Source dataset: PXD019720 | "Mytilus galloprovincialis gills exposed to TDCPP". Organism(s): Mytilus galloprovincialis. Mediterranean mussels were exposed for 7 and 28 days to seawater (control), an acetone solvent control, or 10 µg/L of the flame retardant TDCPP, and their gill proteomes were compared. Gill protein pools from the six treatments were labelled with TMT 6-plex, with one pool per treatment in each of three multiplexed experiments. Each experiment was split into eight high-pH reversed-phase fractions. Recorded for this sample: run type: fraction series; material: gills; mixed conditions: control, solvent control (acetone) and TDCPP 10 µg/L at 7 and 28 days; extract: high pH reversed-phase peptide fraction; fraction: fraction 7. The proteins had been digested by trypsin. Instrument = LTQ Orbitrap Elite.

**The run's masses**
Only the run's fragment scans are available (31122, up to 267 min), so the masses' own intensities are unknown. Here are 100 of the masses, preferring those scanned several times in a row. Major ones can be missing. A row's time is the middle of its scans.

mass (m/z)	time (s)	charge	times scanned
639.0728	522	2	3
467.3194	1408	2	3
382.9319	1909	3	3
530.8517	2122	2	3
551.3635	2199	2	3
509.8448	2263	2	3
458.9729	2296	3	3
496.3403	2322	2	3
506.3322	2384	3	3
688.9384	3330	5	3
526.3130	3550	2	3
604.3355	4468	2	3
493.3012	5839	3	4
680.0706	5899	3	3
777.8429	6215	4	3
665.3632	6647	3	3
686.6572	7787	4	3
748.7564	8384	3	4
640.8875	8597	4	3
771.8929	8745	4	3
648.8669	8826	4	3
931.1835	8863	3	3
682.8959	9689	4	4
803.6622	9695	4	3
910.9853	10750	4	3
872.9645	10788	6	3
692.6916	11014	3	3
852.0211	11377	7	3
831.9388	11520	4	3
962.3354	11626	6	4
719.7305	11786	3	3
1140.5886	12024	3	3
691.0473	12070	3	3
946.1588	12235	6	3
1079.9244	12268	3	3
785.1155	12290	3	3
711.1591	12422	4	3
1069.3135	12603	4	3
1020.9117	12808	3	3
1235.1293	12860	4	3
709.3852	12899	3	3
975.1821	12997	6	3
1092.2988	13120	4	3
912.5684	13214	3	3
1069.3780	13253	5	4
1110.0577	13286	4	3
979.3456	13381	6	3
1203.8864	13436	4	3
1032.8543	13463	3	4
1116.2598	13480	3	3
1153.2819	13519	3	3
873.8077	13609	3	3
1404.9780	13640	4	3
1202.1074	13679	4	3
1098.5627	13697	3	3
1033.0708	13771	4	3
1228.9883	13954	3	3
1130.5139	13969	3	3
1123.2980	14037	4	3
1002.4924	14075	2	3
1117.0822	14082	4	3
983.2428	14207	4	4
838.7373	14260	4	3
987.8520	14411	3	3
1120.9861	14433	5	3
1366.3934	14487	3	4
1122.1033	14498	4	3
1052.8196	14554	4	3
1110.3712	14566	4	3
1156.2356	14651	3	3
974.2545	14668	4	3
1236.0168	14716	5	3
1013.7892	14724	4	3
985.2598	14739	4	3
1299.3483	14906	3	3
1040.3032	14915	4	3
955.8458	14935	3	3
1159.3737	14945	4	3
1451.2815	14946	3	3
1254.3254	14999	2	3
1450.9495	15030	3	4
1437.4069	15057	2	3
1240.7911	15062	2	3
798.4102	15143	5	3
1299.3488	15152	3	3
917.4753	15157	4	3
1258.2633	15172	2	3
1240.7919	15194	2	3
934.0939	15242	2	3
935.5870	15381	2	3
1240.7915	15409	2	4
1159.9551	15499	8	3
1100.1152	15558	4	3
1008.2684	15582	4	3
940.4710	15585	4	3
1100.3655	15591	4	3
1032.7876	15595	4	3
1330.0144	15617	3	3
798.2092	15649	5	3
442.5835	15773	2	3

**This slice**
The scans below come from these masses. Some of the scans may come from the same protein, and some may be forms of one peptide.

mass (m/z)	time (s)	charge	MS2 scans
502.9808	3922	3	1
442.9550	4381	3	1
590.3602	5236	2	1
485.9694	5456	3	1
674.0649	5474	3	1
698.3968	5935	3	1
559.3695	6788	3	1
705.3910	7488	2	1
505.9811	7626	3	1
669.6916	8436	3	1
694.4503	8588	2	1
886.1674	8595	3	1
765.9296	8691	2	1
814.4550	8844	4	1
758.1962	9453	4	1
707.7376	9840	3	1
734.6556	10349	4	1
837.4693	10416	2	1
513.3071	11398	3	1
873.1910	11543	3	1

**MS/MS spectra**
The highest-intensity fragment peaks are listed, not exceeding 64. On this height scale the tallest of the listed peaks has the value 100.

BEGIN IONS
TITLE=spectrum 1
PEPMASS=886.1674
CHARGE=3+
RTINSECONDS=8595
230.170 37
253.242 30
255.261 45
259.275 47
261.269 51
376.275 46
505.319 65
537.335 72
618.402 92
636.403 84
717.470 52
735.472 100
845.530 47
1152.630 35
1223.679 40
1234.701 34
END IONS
Peptide matches:
1. [TMT6plex]-LGHVVMGTQAISPYQQVIEK[TMT6plex] - high, 99%
Source protein: Eukaryotic translation initiation factor 3 subunit E (MGAL_10B018328, A0A8B6E095)
Ions assigned: y1 (376.275), y2 (505.319), y3 (618.402), y4 (717.470), y5 (845.530), b3 (537.335), b4 (636.403), b5 (735.472), b9 (1152.630), b10 (1223.679), cleaved tag (230.170)

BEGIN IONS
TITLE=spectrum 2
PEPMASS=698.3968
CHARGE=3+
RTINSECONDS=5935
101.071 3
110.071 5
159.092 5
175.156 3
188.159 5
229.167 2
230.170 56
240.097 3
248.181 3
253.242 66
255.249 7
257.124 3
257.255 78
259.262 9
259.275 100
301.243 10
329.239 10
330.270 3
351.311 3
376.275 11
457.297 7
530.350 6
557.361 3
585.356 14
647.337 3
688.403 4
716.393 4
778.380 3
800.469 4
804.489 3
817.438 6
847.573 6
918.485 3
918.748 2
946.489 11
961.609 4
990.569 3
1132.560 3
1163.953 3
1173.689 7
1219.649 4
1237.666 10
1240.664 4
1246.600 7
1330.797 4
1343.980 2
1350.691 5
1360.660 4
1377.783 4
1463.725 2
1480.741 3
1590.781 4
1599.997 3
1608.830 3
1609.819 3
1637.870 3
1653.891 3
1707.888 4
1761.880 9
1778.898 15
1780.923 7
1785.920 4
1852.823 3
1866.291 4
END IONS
Peptide matches:
1. [TMT6plex]-VQQMTEWNNK[TMT6plex]K[TMT6plex] - high, 99%
Source protein: Oligosaccharyltransferase complex subunit gamma (MGAL_10B039783, A0A8B6DQT8)
Ions assigned: y1 (376.275), y3 (847.573), y4 (961.609), y7 (1377.783), b1 (329.239), b2 (457.297), b3 (585.356), b4 (716.393), b5 (817.438), b6 (946.489), b7 (1132.560), b8 (1246.600), b9 (1360.660), a1 (301.243), a3 (557.361), a4 (688.403), a6 (918.485), Imm-Q (101.071), Imm-W (159.092), cleaved tag (230.170)

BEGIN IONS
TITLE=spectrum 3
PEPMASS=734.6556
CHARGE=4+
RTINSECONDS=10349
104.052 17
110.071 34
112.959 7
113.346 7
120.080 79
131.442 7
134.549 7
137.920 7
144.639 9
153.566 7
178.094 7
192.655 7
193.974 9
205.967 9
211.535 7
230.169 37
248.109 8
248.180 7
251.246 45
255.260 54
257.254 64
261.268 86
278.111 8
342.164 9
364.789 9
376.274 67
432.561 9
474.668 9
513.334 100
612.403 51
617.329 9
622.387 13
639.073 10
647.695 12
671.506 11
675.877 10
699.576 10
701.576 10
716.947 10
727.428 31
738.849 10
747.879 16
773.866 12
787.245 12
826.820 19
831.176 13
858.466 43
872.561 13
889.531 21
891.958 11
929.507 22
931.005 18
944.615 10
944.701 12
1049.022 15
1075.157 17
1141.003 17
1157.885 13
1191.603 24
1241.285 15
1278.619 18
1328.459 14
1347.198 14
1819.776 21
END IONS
Peptide matches:
1. [TMT6plex]-GK[TMT6plex]LDLLSNTNMVDFAMDVHK[TMT6plex] - fairly high, 90%
Source protein: Eukaryotic translation initiation factor 3 subunit E (MGAL_10B018328, A0A8B6E095)
Ions assigned: y1 (376.274), y2 (513.334), y3 (612.403), y4 (727.428), y5 (858.466), y6 (929.507), y8 (1191.603), b4 (872.561), Imm-M (104.052), Imm-H (110.071), Imm-F (120.080), cleaved tag (230.169)

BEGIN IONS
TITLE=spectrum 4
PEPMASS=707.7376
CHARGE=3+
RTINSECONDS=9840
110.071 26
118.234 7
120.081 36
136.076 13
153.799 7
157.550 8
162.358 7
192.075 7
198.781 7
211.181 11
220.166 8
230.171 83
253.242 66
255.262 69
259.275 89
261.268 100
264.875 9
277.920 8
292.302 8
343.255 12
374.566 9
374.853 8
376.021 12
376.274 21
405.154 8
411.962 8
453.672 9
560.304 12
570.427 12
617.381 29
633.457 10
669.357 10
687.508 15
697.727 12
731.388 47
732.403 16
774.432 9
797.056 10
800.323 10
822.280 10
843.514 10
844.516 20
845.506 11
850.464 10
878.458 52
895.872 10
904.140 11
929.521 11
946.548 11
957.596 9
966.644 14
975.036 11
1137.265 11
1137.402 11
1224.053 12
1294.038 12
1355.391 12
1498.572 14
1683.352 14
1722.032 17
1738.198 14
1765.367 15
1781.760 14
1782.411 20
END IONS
Peptide matches:
1. [TMT6plex]-TAGAGSGFLALTIDGPSK[TMT6plex] - fairly high, 85%
2. none of these - very low, 15%
Source protein: Filamin (MGAL_10B076693, A0A8B6H907)
Ions assigned: y1 (376.274), y4 (617.381), y5 (732.403), y6 (845.506), y7 (946.548), b7 (731.388), b8 (878.458), y7-NH3 (929.521), a8 (850.464), Imm-F (120.081), cleaved tag (230.171)

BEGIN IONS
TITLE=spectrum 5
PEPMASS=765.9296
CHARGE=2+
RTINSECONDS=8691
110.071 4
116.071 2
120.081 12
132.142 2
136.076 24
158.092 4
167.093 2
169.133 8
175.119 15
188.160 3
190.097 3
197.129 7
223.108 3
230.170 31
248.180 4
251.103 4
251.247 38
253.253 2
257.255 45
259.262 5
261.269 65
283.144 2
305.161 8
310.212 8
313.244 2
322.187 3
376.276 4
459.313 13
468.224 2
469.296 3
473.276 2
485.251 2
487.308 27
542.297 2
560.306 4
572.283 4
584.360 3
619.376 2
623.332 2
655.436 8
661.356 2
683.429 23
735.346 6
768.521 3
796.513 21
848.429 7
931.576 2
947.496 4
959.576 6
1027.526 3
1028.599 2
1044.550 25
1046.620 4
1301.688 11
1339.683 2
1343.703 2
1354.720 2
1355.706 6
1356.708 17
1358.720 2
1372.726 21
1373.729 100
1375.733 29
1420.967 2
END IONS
Peptide matches:
1. [Acetyl]-SK[TMT6plex]PVLYSYFR - high, 99%
Source protein: maleylacetoacetate isomerase (MGAL_10B063054, A0A8B6HUZ7)
Ions assigned: y1 (175.119), y2 (322.187), y3 (485.251), y4 (572.283), y5 (735.346), y6 (848.429), y7 (947.496), y8 (1044.550), b2 (487.308), b3 (584.360), b4 (683.429), b5 (796.513), b6 (959.576), y1-NH3 (158.092), y2-NH3 (305.161), y3-NH3 (468.224), y8-NH3 (1027.526), b2-H2O (469.296), b7-H2O (1028.599), a2 (459.313), a4 (655.436), a5 (768.521), a6 (931.576), internal PVL (310.212), internal PVLY (473.276), internal PVLYS (560.306), Imm-F (120.081), Imm-Y (136.076), cleaved tag (230.170)

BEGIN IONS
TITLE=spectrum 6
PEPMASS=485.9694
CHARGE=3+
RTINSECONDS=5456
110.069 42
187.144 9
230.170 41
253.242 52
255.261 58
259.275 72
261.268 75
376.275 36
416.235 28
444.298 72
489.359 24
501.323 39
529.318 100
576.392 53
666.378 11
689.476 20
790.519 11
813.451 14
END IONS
Peptide matches:
1. [TMT6plex]-EGLHTLSIK[TMT6plex] - high, 99%
Source protein: Filamin (MGAL_10B076693, A0A8B6H907)
Ions assigned: y1 (376.275), y2 (489.359), y3 (576.392), y4 (689.476), y5 (790.519), b2 (416.235), b3 (529.318), b4 (666.378), a3 (501.323), cleaved tag (230.170)

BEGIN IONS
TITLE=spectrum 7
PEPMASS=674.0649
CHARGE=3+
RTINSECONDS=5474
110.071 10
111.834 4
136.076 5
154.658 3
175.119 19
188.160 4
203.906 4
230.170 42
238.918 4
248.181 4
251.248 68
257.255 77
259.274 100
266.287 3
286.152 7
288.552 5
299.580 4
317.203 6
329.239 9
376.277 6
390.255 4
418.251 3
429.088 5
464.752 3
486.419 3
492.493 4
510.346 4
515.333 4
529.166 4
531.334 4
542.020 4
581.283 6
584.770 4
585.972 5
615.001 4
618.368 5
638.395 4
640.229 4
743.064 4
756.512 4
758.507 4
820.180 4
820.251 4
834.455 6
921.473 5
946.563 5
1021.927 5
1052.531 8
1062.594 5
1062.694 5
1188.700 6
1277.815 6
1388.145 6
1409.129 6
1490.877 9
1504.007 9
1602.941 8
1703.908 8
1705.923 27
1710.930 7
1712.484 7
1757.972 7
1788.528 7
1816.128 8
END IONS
Peptide matches:
1. [TMT6plex]-STLSESSNK[TMT6plex]ILVQR - fairly high, 90%
Source protein: Uncharacterized protein (MGAL_10B077567, A0A8B6HIW0)
Ions assigned: y1 (175.119), y4 (515.333), y12 (1602.941), b1 (317.203), b2 (418.251), b3 (531.334), b4 (618.368), b7 (921.473), y2-NH3 (286.152), a2 (390.255), cleaved tag (230.170)

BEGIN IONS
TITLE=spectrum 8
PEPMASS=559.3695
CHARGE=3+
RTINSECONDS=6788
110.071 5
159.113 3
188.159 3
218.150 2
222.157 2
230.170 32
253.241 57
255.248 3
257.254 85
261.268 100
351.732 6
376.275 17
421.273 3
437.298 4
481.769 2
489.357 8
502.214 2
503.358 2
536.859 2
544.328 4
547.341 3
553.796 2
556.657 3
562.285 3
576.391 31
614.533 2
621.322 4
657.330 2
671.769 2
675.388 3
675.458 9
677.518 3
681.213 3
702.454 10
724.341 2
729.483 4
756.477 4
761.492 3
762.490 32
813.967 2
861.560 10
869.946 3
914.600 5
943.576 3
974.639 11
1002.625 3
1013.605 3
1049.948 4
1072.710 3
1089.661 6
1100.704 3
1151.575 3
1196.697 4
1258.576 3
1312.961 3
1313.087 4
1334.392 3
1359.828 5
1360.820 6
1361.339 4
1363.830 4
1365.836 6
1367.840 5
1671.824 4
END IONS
Peptide matches:
1. [TMT6plex]-K[TMT6plex]DIVSVSLK[TMT6plex] - high, 99%
Source protein: Uncharacterized protein (MGAL_10B077567, A0A8B6HIW0)
Ions assigned: y1 (376.275), y2 (489.357), y3 (576.391), y4 (675.458), y5 (762.490), y6 (861.560), y7 (974.639), y8 (1089.661), b2 (702.454), b2++ (351.732), b4 (914.600), b6 (1100.704), a6 (1072.710), cleaved tag (230.170)

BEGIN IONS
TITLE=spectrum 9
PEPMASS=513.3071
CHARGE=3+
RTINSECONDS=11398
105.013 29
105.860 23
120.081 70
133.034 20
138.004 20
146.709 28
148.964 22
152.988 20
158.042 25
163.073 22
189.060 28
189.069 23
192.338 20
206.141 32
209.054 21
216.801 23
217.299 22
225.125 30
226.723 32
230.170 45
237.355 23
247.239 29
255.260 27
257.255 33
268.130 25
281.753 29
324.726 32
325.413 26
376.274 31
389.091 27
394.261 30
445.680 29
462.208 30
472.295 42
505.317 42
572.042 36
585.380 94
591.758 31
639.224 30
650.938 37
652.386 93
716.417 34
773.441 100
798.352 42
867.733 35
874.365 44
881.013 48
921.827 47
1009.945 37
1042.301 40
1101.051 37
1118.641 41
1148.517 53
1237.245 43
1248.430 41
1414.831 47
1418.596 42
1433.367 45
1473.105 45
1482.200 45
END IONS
Peptide matches:
1. [TMT6plex]-ELLMGIFEK[TMT6plex] - high, 99%
Source protein: RNA helicase (MGAL_10B063379, A0A126Q9D7)
Ions assigned: y1 (376.274), y2 (505.317), y3 (652.386), b2 (472.295), b3 (585.380), b4 (716.417), b5 (773.441), Imm-F (120.081), cleaved tag (230.170)

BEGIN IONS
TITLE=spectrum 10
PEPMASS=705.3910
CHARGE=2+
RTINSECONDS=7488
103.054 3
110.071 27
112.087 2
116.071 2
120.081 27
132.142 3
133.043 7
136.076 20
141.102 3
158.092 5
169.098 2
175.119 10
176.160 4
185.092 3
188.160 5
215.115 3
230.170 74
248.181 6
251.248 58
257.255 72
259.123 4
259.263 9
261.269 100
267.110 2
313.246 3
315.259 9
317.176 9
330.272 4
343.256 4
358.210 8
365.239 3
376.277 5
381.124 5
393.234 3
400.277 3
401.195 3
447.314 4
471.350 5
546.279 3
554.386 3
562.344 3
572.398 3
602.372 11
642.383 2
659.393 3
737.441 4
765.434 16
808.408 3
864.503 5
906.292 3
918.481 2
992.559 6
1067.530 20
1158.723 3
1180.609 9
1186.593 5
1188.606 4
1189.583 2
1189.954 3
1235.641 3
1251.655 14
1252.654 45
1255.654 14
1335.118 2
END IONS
Peptide matches:
1. [TMT6plex]-IGTTYVQWGR - high, 99%
Source protein: Uncharacterized protein (MGAL_10B070319, A0A8B6CFU8)
Ions assigned: y1 (175.119), y4 (546.279), y6 (808.408), y9 (1067.530), b1 (343.256), b2 (400.277), b4 (602.372), b5 (765.434), b6 (864.503), b7 (992.559), y1-NH3 (158.092), y2-NH3 (215.115), y3-NH3 (401.195), a1 (315.259), a5 (737.441), Imm-R-NH3 (112.087), Imm-Y (136.076), cleaved tag (230.170)

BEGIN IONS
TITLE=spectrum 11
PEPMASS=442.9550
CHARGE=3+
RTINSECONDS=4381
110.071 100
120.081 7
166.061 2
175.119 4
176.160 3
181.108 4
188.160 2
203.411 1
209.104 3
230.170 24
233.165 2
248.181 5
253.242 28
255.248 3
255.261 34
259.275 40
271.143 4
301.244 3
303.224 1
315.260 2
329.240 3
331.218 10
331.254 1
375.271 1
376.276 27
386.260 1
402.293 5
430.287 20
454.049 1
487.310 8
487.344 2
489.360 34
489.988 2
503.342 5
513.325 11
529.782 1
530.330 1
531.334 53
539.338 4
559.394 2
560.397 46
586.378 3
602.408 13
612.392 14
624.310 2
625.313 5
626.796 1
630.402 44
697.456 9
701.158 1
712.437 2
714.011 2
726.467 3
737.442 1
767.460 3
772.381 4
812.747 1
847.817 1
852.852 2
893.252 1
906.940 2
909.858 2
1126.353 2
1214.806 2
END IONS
Peptide matches:
1. [TMT6plex]-TVTVHALK[TMT6plex] - high, 99%
Source protein: Filamin (MGAL_10B076693, A0A8B6H907)
Ions assigned: y1 (376.276), y2 (489.360), y3 (560.397), y4 (697.456), b1 (331.218), b2 (430.287), b3 (531.334), b4 (630.402), b5 (767.460), b3-H2O (513.325), b4-H2O (612.392), a1 (303.224), a2 (402.293), a3 (503.342), a4 (602.408), internal HA-CO (181.108), internal HA (209.104), Imm-H (110.071), cleaved tag (230.170)

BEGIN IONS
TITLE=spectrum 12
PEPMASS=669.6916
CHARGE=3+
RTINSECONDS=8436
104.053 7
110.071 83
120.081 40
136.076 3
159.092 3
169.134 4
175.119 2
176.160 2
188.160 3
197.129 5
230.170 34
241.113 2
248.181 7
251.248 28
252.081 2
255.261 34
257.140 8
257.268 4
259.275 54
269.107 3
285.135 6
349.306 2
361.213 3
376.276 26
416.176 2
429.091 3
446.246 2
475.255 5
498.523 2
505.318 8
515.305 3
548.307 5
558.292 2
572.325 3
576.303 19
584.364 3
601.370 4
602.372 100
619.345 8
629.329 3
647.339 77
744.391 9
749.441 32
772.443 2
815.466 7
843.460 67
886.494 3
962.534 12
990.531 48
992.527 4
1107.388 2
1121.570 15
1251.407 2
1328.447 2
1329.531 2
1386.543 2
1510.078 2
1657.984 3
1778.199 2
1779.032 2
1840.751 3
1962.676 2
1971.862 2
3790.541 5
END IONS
Peptide matches:
1. [TMT6plex]-MNTAPVFMHFPEK[TMT6plex] - high, 99%
Source protein: Oligosaccharyltransferase complex subunit gamma (MGAL_10B039783, A0A8B6DQT8)
Ions assigned: y1 (376.276), y2 (505.318), y3 (602.372), y4 (749.441), y5 (886.494), b1 (361.213), b2 (475.255), b3 (576.303), b4 (647.339), b5 (744.391), b6 (843.460), b7 (990.531), b8 (1121.570), y3-H2O (584.364), b3-H2O (558.292), b4-H2O (629.329), a3 (548.307), a4 (619.345), a6 (815.466), a7 (962.534), internal PV-CO (169.134), internal PV (197.129), internal MH-CO (241.113), internal HF-CO (257.140), internal MH (269.107), internal HF (285.135), internal FMH (416.176), Imm-M (104.053), Imm-H (110.071), Imm-F (120.081), cleaved tag (230.170)

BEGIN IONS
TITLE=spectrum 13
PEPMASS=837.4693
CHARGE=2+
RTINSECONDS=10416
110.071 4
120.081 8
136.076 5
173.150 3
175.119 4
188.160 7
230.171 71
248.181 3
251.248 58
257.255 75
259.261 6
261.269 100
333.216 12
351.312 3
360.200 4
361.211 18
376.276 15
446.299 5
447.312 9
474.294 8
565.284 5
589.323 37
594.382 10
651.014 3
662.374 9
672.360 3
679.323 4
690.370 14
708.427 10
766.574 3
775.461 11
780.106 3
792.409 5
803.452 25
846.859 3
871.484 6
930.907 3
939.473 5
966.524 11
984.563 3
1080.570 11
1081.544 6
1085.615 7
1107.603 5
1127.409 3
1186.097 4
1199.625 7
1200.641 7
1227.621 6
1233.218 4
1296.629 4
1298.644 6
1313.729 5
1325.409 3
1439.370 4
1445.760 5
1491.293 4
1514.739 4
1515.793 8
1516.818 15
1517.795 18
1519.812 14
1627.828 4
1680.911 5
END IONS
Peptide matches:
1. [TMT6plex]-MIDTLYNFAK[TMT6plex] - high, 99%
Source protein: Eukaryotic translation initiation factor 3 subunit E (MGAL_10B018328, A0A8B6E095)
Ions assigned: y1 (376.276), y2 (447.312), y3 (594.382), y4 (708.427), y5 (871.484), y6 (984.563), y7 (1085.615), y8 (1200.641), y9 (1313.729), b1 (361.211), b2 (474.294), b3 (589.323), b4 (690.370), b5 (803.452), b6 (966.524), b7 (1080.570), b8 (1227.621), b9 (1298.644), b4-H2O (672.360), a1 (333.216), a2 (446.299), a4 (662.374), a5 (775.461), a8 (1199.625), Imm-F (120.081), Imm-Y (136.076), cleaved tag (230.171)

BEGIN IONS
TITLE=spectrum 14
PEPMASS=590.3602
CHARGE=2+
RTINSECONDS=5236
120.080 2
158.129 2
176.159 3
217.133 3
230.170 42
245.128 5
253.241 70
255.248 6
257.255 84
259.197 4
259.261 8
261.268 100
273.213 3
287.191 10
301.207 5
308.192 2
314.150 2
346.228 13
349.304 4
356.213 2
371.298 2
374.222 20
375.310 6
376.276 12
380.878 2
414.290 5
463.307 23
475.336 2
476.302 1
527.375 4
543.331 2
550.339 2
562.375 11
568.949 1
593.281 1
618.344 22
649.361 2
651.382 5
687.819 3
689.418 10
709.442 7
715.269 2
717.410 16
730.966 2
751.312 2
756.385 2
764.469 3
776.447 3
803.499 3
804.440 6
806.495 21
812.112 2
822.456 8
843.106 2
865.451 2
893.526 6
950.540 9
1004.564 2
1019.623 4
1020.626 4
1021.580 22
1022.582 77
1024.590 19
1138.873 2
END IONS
Peptide matches:
1. [TMT6plex]-GSPFVSK[TMT6plex] - high, 99%
Source protein: Filamin (MGAL_10B076693, A0A8B6H907)
Ions assigned: y1 (376.276), y2 (463.307), y3 (562.375), y4 (709.442), y5 (806.495), y6 (893.526), b1 (287.191), b2 (374.222), b4 (618.344), b5 (717.410), b6 (804.440), b2-H2O (356.213), a1 (259.197), a2 (346.228), a5 (689.418), a6 (776.447), Imm-F (120.080), cleaved tag (230.170)

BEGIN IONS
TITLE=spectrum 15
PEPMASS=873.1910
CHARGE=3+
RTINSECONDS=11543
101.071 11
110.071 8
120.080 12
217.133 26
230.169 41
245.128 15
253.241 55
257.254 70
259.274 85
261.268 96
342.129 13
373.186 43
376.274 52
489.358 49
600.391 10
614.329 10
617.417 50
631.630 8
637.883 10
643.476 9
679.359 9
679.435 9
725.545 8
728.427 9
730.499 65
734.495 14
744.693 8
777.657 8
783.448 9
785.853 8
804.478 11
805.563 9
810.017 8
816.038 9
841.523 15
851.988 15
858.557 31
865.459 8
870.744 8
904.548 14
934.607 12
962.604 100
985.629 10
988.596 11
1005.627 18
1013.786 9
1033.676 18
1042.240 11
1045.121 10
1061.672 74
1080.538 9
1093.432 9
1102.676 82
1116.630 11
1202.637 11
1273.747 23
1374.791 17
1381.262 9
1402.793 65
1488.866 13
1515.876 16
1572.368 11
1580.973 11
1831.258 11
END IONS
Peptide matches:
1. [TMT6plex]-FK[TMT6plex]VEVPDELPFQLQIK[TMT6plex] - high, 99%
Source protein: VWFA domain-containing protein (MGAL_10B015620, A0A8B6D4Z7)
Ions assigned: y1 (376.274), y2 (489.358), y3 (617.417), y4 (730.499), y5 (858.557), y6 (1005.627), y7 (1102.676), b2 (734.495), b4 (962.604), b5 (1061.672), b7 (1273.747), b8 (1402.793), b9 (1515.876), y3-NH3 (600.391), y5-NH3 (841.523), y6-NH3 (988.596), a3 (805.563), a4 (934.607), a5 (1033.676), a8 (1374.791), internal PF-CO (217.133), internal PF (245.128), internal PDE (342.129), internal PFQ (373.186), internal PFQLQ (614.329), Imm-Q (101.071), Imm-F (120.080), cleaved tag (230.169)

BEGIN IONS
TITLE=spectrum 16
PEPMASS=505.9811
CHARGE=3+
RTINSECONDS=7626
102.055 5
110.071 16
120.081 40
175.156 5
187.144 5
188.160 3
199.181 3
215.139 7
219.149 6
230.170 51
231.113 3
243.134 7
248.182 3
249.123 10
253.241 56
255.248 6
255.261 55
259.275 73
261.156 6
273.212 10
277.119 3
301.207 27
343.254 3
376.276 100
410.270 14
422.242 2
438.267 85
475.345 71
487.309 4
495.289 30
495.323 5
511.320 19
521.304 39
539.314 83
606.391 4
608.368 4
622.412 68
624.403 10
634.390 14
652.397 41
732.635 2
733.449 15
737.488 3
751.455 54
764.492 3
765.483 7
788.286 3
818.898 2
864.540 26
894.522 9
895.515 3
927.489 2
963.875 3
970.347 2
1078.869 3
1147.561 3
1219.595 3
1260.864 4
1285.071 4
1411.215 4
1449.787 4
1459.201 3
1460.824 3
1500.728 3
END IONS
Peptide matches:
1. [TMT6plex]-AHTLLEFVK[TMT6plex] - high, 99%
Source protein: DSBA-like thioredoxin domain-containing protein (MGAL_10B016823, A0A8B6EI07)
Ions assigned: y1 (376.276), y2 (475.345), y3 (622.412), y4 (751.455), y5 (864.540), y8++ (608.368), b1 (301.207), b2 (438.267), b3 (539.314), b4 (652.397), b5 (765.483), b6 (894.522), b7++ (521.304), y4-H2O (733.449), b3-H2O++ (261.156), b4-H2O (634.390), a1 (273.212), a2 (410.270), a3 (511.320), a4 (624.403), a5 (737.488), internal TL-CO (187.144), internal TL (215.139), internal LE (243.134), internal EF-CO (249.123), internal EF (277.119), Imm-E (102.055), Imm-H (110.071), Imm-F (120.081), cleaved tag (230.170)

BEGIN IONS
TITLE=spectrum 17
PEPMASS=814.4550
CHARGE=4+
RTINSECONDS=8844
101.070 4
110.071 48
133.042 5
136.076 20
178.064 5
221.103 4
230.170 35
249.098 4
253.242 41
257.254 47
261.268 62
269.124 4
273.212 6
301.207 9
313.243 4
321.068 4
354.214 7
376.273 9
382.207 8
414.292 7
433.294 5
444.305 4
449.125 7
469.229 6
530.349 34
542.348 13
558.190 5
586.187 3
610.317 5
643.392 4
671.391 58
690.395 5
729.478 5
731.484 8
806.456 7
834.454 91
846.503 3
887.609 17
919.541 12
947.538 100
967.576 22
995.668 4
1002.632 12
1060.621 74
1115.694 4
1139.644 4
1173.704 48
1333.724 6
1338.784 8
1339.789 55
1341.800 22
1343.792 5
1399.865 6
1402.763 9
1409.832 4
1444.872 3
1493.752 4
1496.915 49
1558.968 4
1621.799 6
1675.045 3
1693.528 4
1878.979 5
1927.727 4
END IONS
Peptide matches:
1. [TMT6plex]-ALQEYILIC[Carbamidomethyl]C[Carbamidomethyl]QHPGGGLIDK[TMT6plex]PGK[TMT6plex] - high, 99%
Source protein: Protein farnesyltransferase subunit beta (MGAL_10B024432, A0A8B6CJ53)
Ions assigned: y1 (376.273), y2 (433.294), y3 (530.349), y4 (887.609), y4++ (444.305), y5 (1002.632), y10 (1399.865), y11 (1496.915), b1 (301.207), b2 (414.292), b3 (542.348), b4 (671.391), b5 (834.454), b6 (947.538), b7 (1060.621), b8 (1173.704), b9 (1333.724), b10 (1493.752), a1 (273.212), a4 (643.392), a5 (806.456), a6 (919.541), internal PGGG (269.124), internal C[Carbamidomethyl]C[Carbamidomethyl] (321.068), internal PGGGL (382.207), internal C[Carbamidomethyl]C[Carbamidomethyl]Q (449.125), internal C[Carbamidomethyl]C[Carbamidomethyl]QH (586.187), Imm-Q (101.070), Imm-H (110.071), Imm-C(cam) (133.042), Imm-Y (136.076), cleaved tag (230.170)

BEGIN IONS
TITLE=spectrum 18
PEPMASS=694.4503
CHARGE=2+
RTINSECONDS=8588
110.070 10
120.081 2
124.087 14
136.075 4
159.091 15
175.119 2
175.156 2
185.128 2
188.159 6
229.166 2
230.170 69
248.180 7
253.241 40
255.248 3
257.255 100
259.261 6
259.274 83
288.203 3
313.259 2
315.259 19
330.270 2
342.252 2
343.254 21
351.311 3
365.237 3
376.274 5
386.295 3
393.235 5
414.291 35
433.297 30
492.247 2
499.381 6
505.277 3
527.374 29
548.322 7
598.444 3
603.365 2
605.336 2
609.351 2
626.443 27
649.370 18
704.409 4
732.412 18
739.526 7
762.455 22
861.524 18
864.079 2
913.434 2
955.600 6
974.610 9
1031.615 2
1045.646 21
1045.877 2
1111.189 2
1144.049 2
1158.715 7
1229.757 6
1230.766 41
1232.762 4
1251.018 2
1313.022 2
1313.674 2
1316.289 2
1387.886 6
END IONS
Peptide matches:
1. [TMT6plex]-IAIVITDGK[TMT6plex] - low, 50%
2. [TMT6plex]-IAIVLTDGK[TMT6plex] - low, 50%
These differ only by I and L, which have the same mass.
Source protein: Collagen, type VI, alpha (MGAL_10B082815, A0A8B6CFS9)
Ions assigned (best match): y1 (376.274), y2 (433.297), y3 (548.322), y4 (649.370), y5 (762.455), y6 (861.524), y7 (974.610), y8 (1045.646), b1 (343.254), b2 (414.291), b3 (527.374), b4 (626.443), b5 (739.526), b7 (955.600), a1 (315.259), a2 (386.295), a3 (499.381), a4 (598.444), precursor (1387.886), cleaved tag (230.170)

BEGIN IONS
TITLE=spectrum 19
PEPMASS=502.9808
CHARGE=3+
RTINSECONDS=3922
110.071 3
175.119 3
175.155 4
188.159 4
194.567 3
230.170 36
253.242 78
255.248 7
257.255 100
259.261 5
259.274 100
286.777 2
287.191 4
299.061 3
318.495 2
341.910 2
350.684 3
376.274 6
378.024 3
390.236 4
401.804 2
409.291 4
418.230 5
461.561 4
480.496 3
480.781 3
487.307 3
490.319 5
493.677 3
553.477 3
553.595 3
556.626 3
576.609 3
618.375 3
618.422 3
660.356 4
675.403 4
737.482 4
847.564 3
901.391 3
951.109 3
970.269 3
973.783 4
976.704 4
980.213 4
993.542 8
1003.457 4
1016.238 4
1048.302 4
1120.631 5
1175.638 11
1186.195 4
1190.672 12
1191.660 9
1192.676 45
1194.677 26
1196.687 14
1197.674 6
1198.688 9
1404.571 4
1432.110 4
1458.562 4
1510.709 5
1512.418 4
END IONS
Peptide matches:
1. [TMT6plex]-GMIEK[TMT6plex]NK[TMT6plex] - fairly high, 90%
Source protein: Thioredoxin (I6RDZ5)
Ions assigned: y1 (376.274), y2 (490.319), b1 (287.191), b2 (418.230), b4 (660.356), a2 (390.236), cleaved tag (230.170)

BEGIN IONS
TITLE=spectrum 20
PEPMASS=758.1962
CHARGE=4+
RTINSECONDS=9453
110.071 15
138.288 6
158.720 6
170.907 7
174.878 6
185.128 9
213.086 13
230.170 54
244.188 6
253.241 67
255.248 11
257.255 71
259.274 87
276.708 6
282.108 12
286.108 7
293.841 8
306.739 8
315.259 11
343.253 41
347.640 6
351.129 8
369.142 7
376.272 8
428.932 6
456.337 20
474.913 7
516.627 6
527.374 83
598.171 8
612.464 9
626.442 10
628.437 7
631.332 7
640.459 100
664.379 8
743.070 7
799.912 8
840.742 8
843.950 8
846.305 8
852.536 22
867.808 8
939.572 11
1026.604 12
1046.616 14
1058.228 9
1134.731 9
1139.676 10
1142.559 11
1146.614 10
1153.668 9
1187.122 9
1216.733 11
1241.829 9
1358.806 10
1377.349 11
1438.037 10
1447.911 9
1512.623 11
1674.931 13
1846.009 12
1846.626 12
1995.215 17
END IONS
Peptide matches:
1. [TMT6plex]-ILALPDSSIC[Carbamidomethyl]VLDK[TMT6plex]ENASLK[TMT6plex]R - fairly high, 90%
Source protein: RING-type domain-containing protein (MGAL_10B009429, A0A8B6DVR2)
Ions assigned: y7 (1046.616), b1 (343.253), b2 (456.337), b3 (527.374), b4 (640.459), b6 (852.536), b7 (939.572), b8 (1026.604), b9 (1139.676), y3-NH3 (628.437), a1 (315.259), a4 (612.464), cleaved tag (230.170)

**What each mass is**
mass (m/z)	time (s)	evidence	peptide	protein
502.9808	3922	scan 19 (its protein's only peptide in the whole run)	[TMT6plex]-GMIEK[TMT6plex]NK[TMT6plex]	Thioredoxin (I6RDZ5) (rests on one peptide)
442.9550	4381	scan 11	[TMT6plex]-TVTVHALK[TMT6plex]	Filamin (A0A8B6H907)
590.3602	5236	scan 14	[TMT6plex]-GSPFVSK[TMT6plex]	Filamin (A0A8B6H907)
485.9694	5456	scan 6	[TMT6plex]-EGLHTLSIK[TMT6plex]	Filamin (A0A8B6H907)
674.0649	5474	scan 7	[TMT6plex]-STLSESSNK[TMT6plex]ILVQR	Uncharacterized protein (A0A8B6HIW0)
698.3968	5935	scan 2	[TMT6plex]-VQQMTEWNNK[TMT6plex]K[TMT6plex]	Oligosaccharyltransferase complex subunit gamma (A0A8B6DQT8)
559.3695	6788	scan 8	[TMT6plex]-K[TMT6plex]DIVSVSLK[TMT6plex]	Uncharacterized protein (A0A8B6HIW0)
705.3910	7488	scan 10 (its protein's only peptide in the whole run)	[TMT6plex]-IGTTYVQWGR	Uncharacterized protein (A0A8B6CFU8) (rests on one peptide)
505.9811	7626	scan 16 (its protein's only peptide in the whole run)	[TMT6plex]-AHTLLEFVK[TMT6plex]	DSBA-like thioredoxin domain-containing protein (A0A8B6EI07) (rests on one peptide)
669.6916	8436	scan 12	[TMT6plex]-MNTAPVFMHFPEK[TMT6plex]	Oligosaccharyltransferase complex subunit gamma (A0A8B6DQT8)
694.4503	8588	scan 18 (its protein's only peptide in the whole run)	[TMT6plex]-IAIVITDGK[TMT6plex] (I or L uncertain)	Collagen, type VI, alpha (A0A8B6CFS9) (rests on one peptide)
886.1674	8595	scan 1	[TMT6plex]-LGHVVMGTQAISPYQQVIEK[TMT6plex]	Eukaryotic translation initiation factor 3 subunit E (A0A8B6E095)
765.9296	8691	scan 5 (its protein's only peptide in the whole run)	[Acetyl]-SK[TMT6plex]PVLYSYFR	maleylacetoacetate isomerase (A0A8B6HUZ7) (rests on one peptide)
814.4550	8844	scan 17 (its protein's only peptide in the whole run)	[TMT6plex]-ALQEYILIC[Carbamidomethyl]C[Carbamidomethyl]QHPGGGLIDK[TMT6plex]PGK[TMT6plex]	Protein farnesyltransferase subunit beta (A0A8B6CJ53) (rests on one peptide)
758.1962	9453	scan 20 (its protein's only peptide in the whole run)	[TMT6plex]-ILALPDSSIC[Carbamidomethyl]VLDK[TMT6plex]ENASLK[TMT6plex]R	RING-type domain-containing protein (A0A8B6DVR2) (rests on one peptide)
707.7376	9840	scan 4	[TMT6plex]-TAGAGSGFLALTIDGPSK[TMT6plex]	Filamin (A0A8B6H907)
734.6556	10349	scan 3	[TMT6plex]-GK[TMT6plex]LDLLSNTNMVDFAMDVHK[TMT6plex]	Eukaryotic translation initiation factor 3 subunit E (A0A8B6E095)
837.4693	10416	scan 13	[TMT6plex]-MIDTLYNFAK[TMT6plex]	Eukaryotic translation initiation factor 3 subunit E (A0A8B6E095)
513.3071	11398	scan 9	[TMT6plex]-ELLMGIFEK[TMT6plex]	RNA helicase (A0A126Q9D7)
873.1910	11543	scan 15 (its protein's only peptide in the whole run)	[TMT6plex]-FK[TMT6plex]VEVPDELPFQLQIK[TMT6plex]	VWFA domain-containing protein (A0A8B6D4Z7) (rests on one peptide)

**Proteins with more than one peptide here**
- Scans 1, 3 and 13: 3 peptides of Eukaryotic translation initiation factor 3 subunit E (MGAL_10B018328, A0A8B6E095). These scans cover residues 40-59, 128-137 and 387-406 of its 440 residues.
- Scans 2 and 12: 2 peptides of Oligosaccharyltransferase complex subunit gamma (MGAL_10B039783, A0A8B6DQT8). These scans cover residues 41-51 and 133-145 of its 335 residues.
- Scans 4, 6, 11 and 14: 4 peptides of Filamin (MGAL_10B076693, A0A8B6H907). These scans cover residues 158-164, 421-429, 548-555 and 666-683 of its 855 residues.
- Scans 7 and 8: 2 peptides of Uncharacterized protein (MGAL_10B077567, A0A8B6HIW0). These scans cover residues 468-481 and 514-522 of its 599 residues.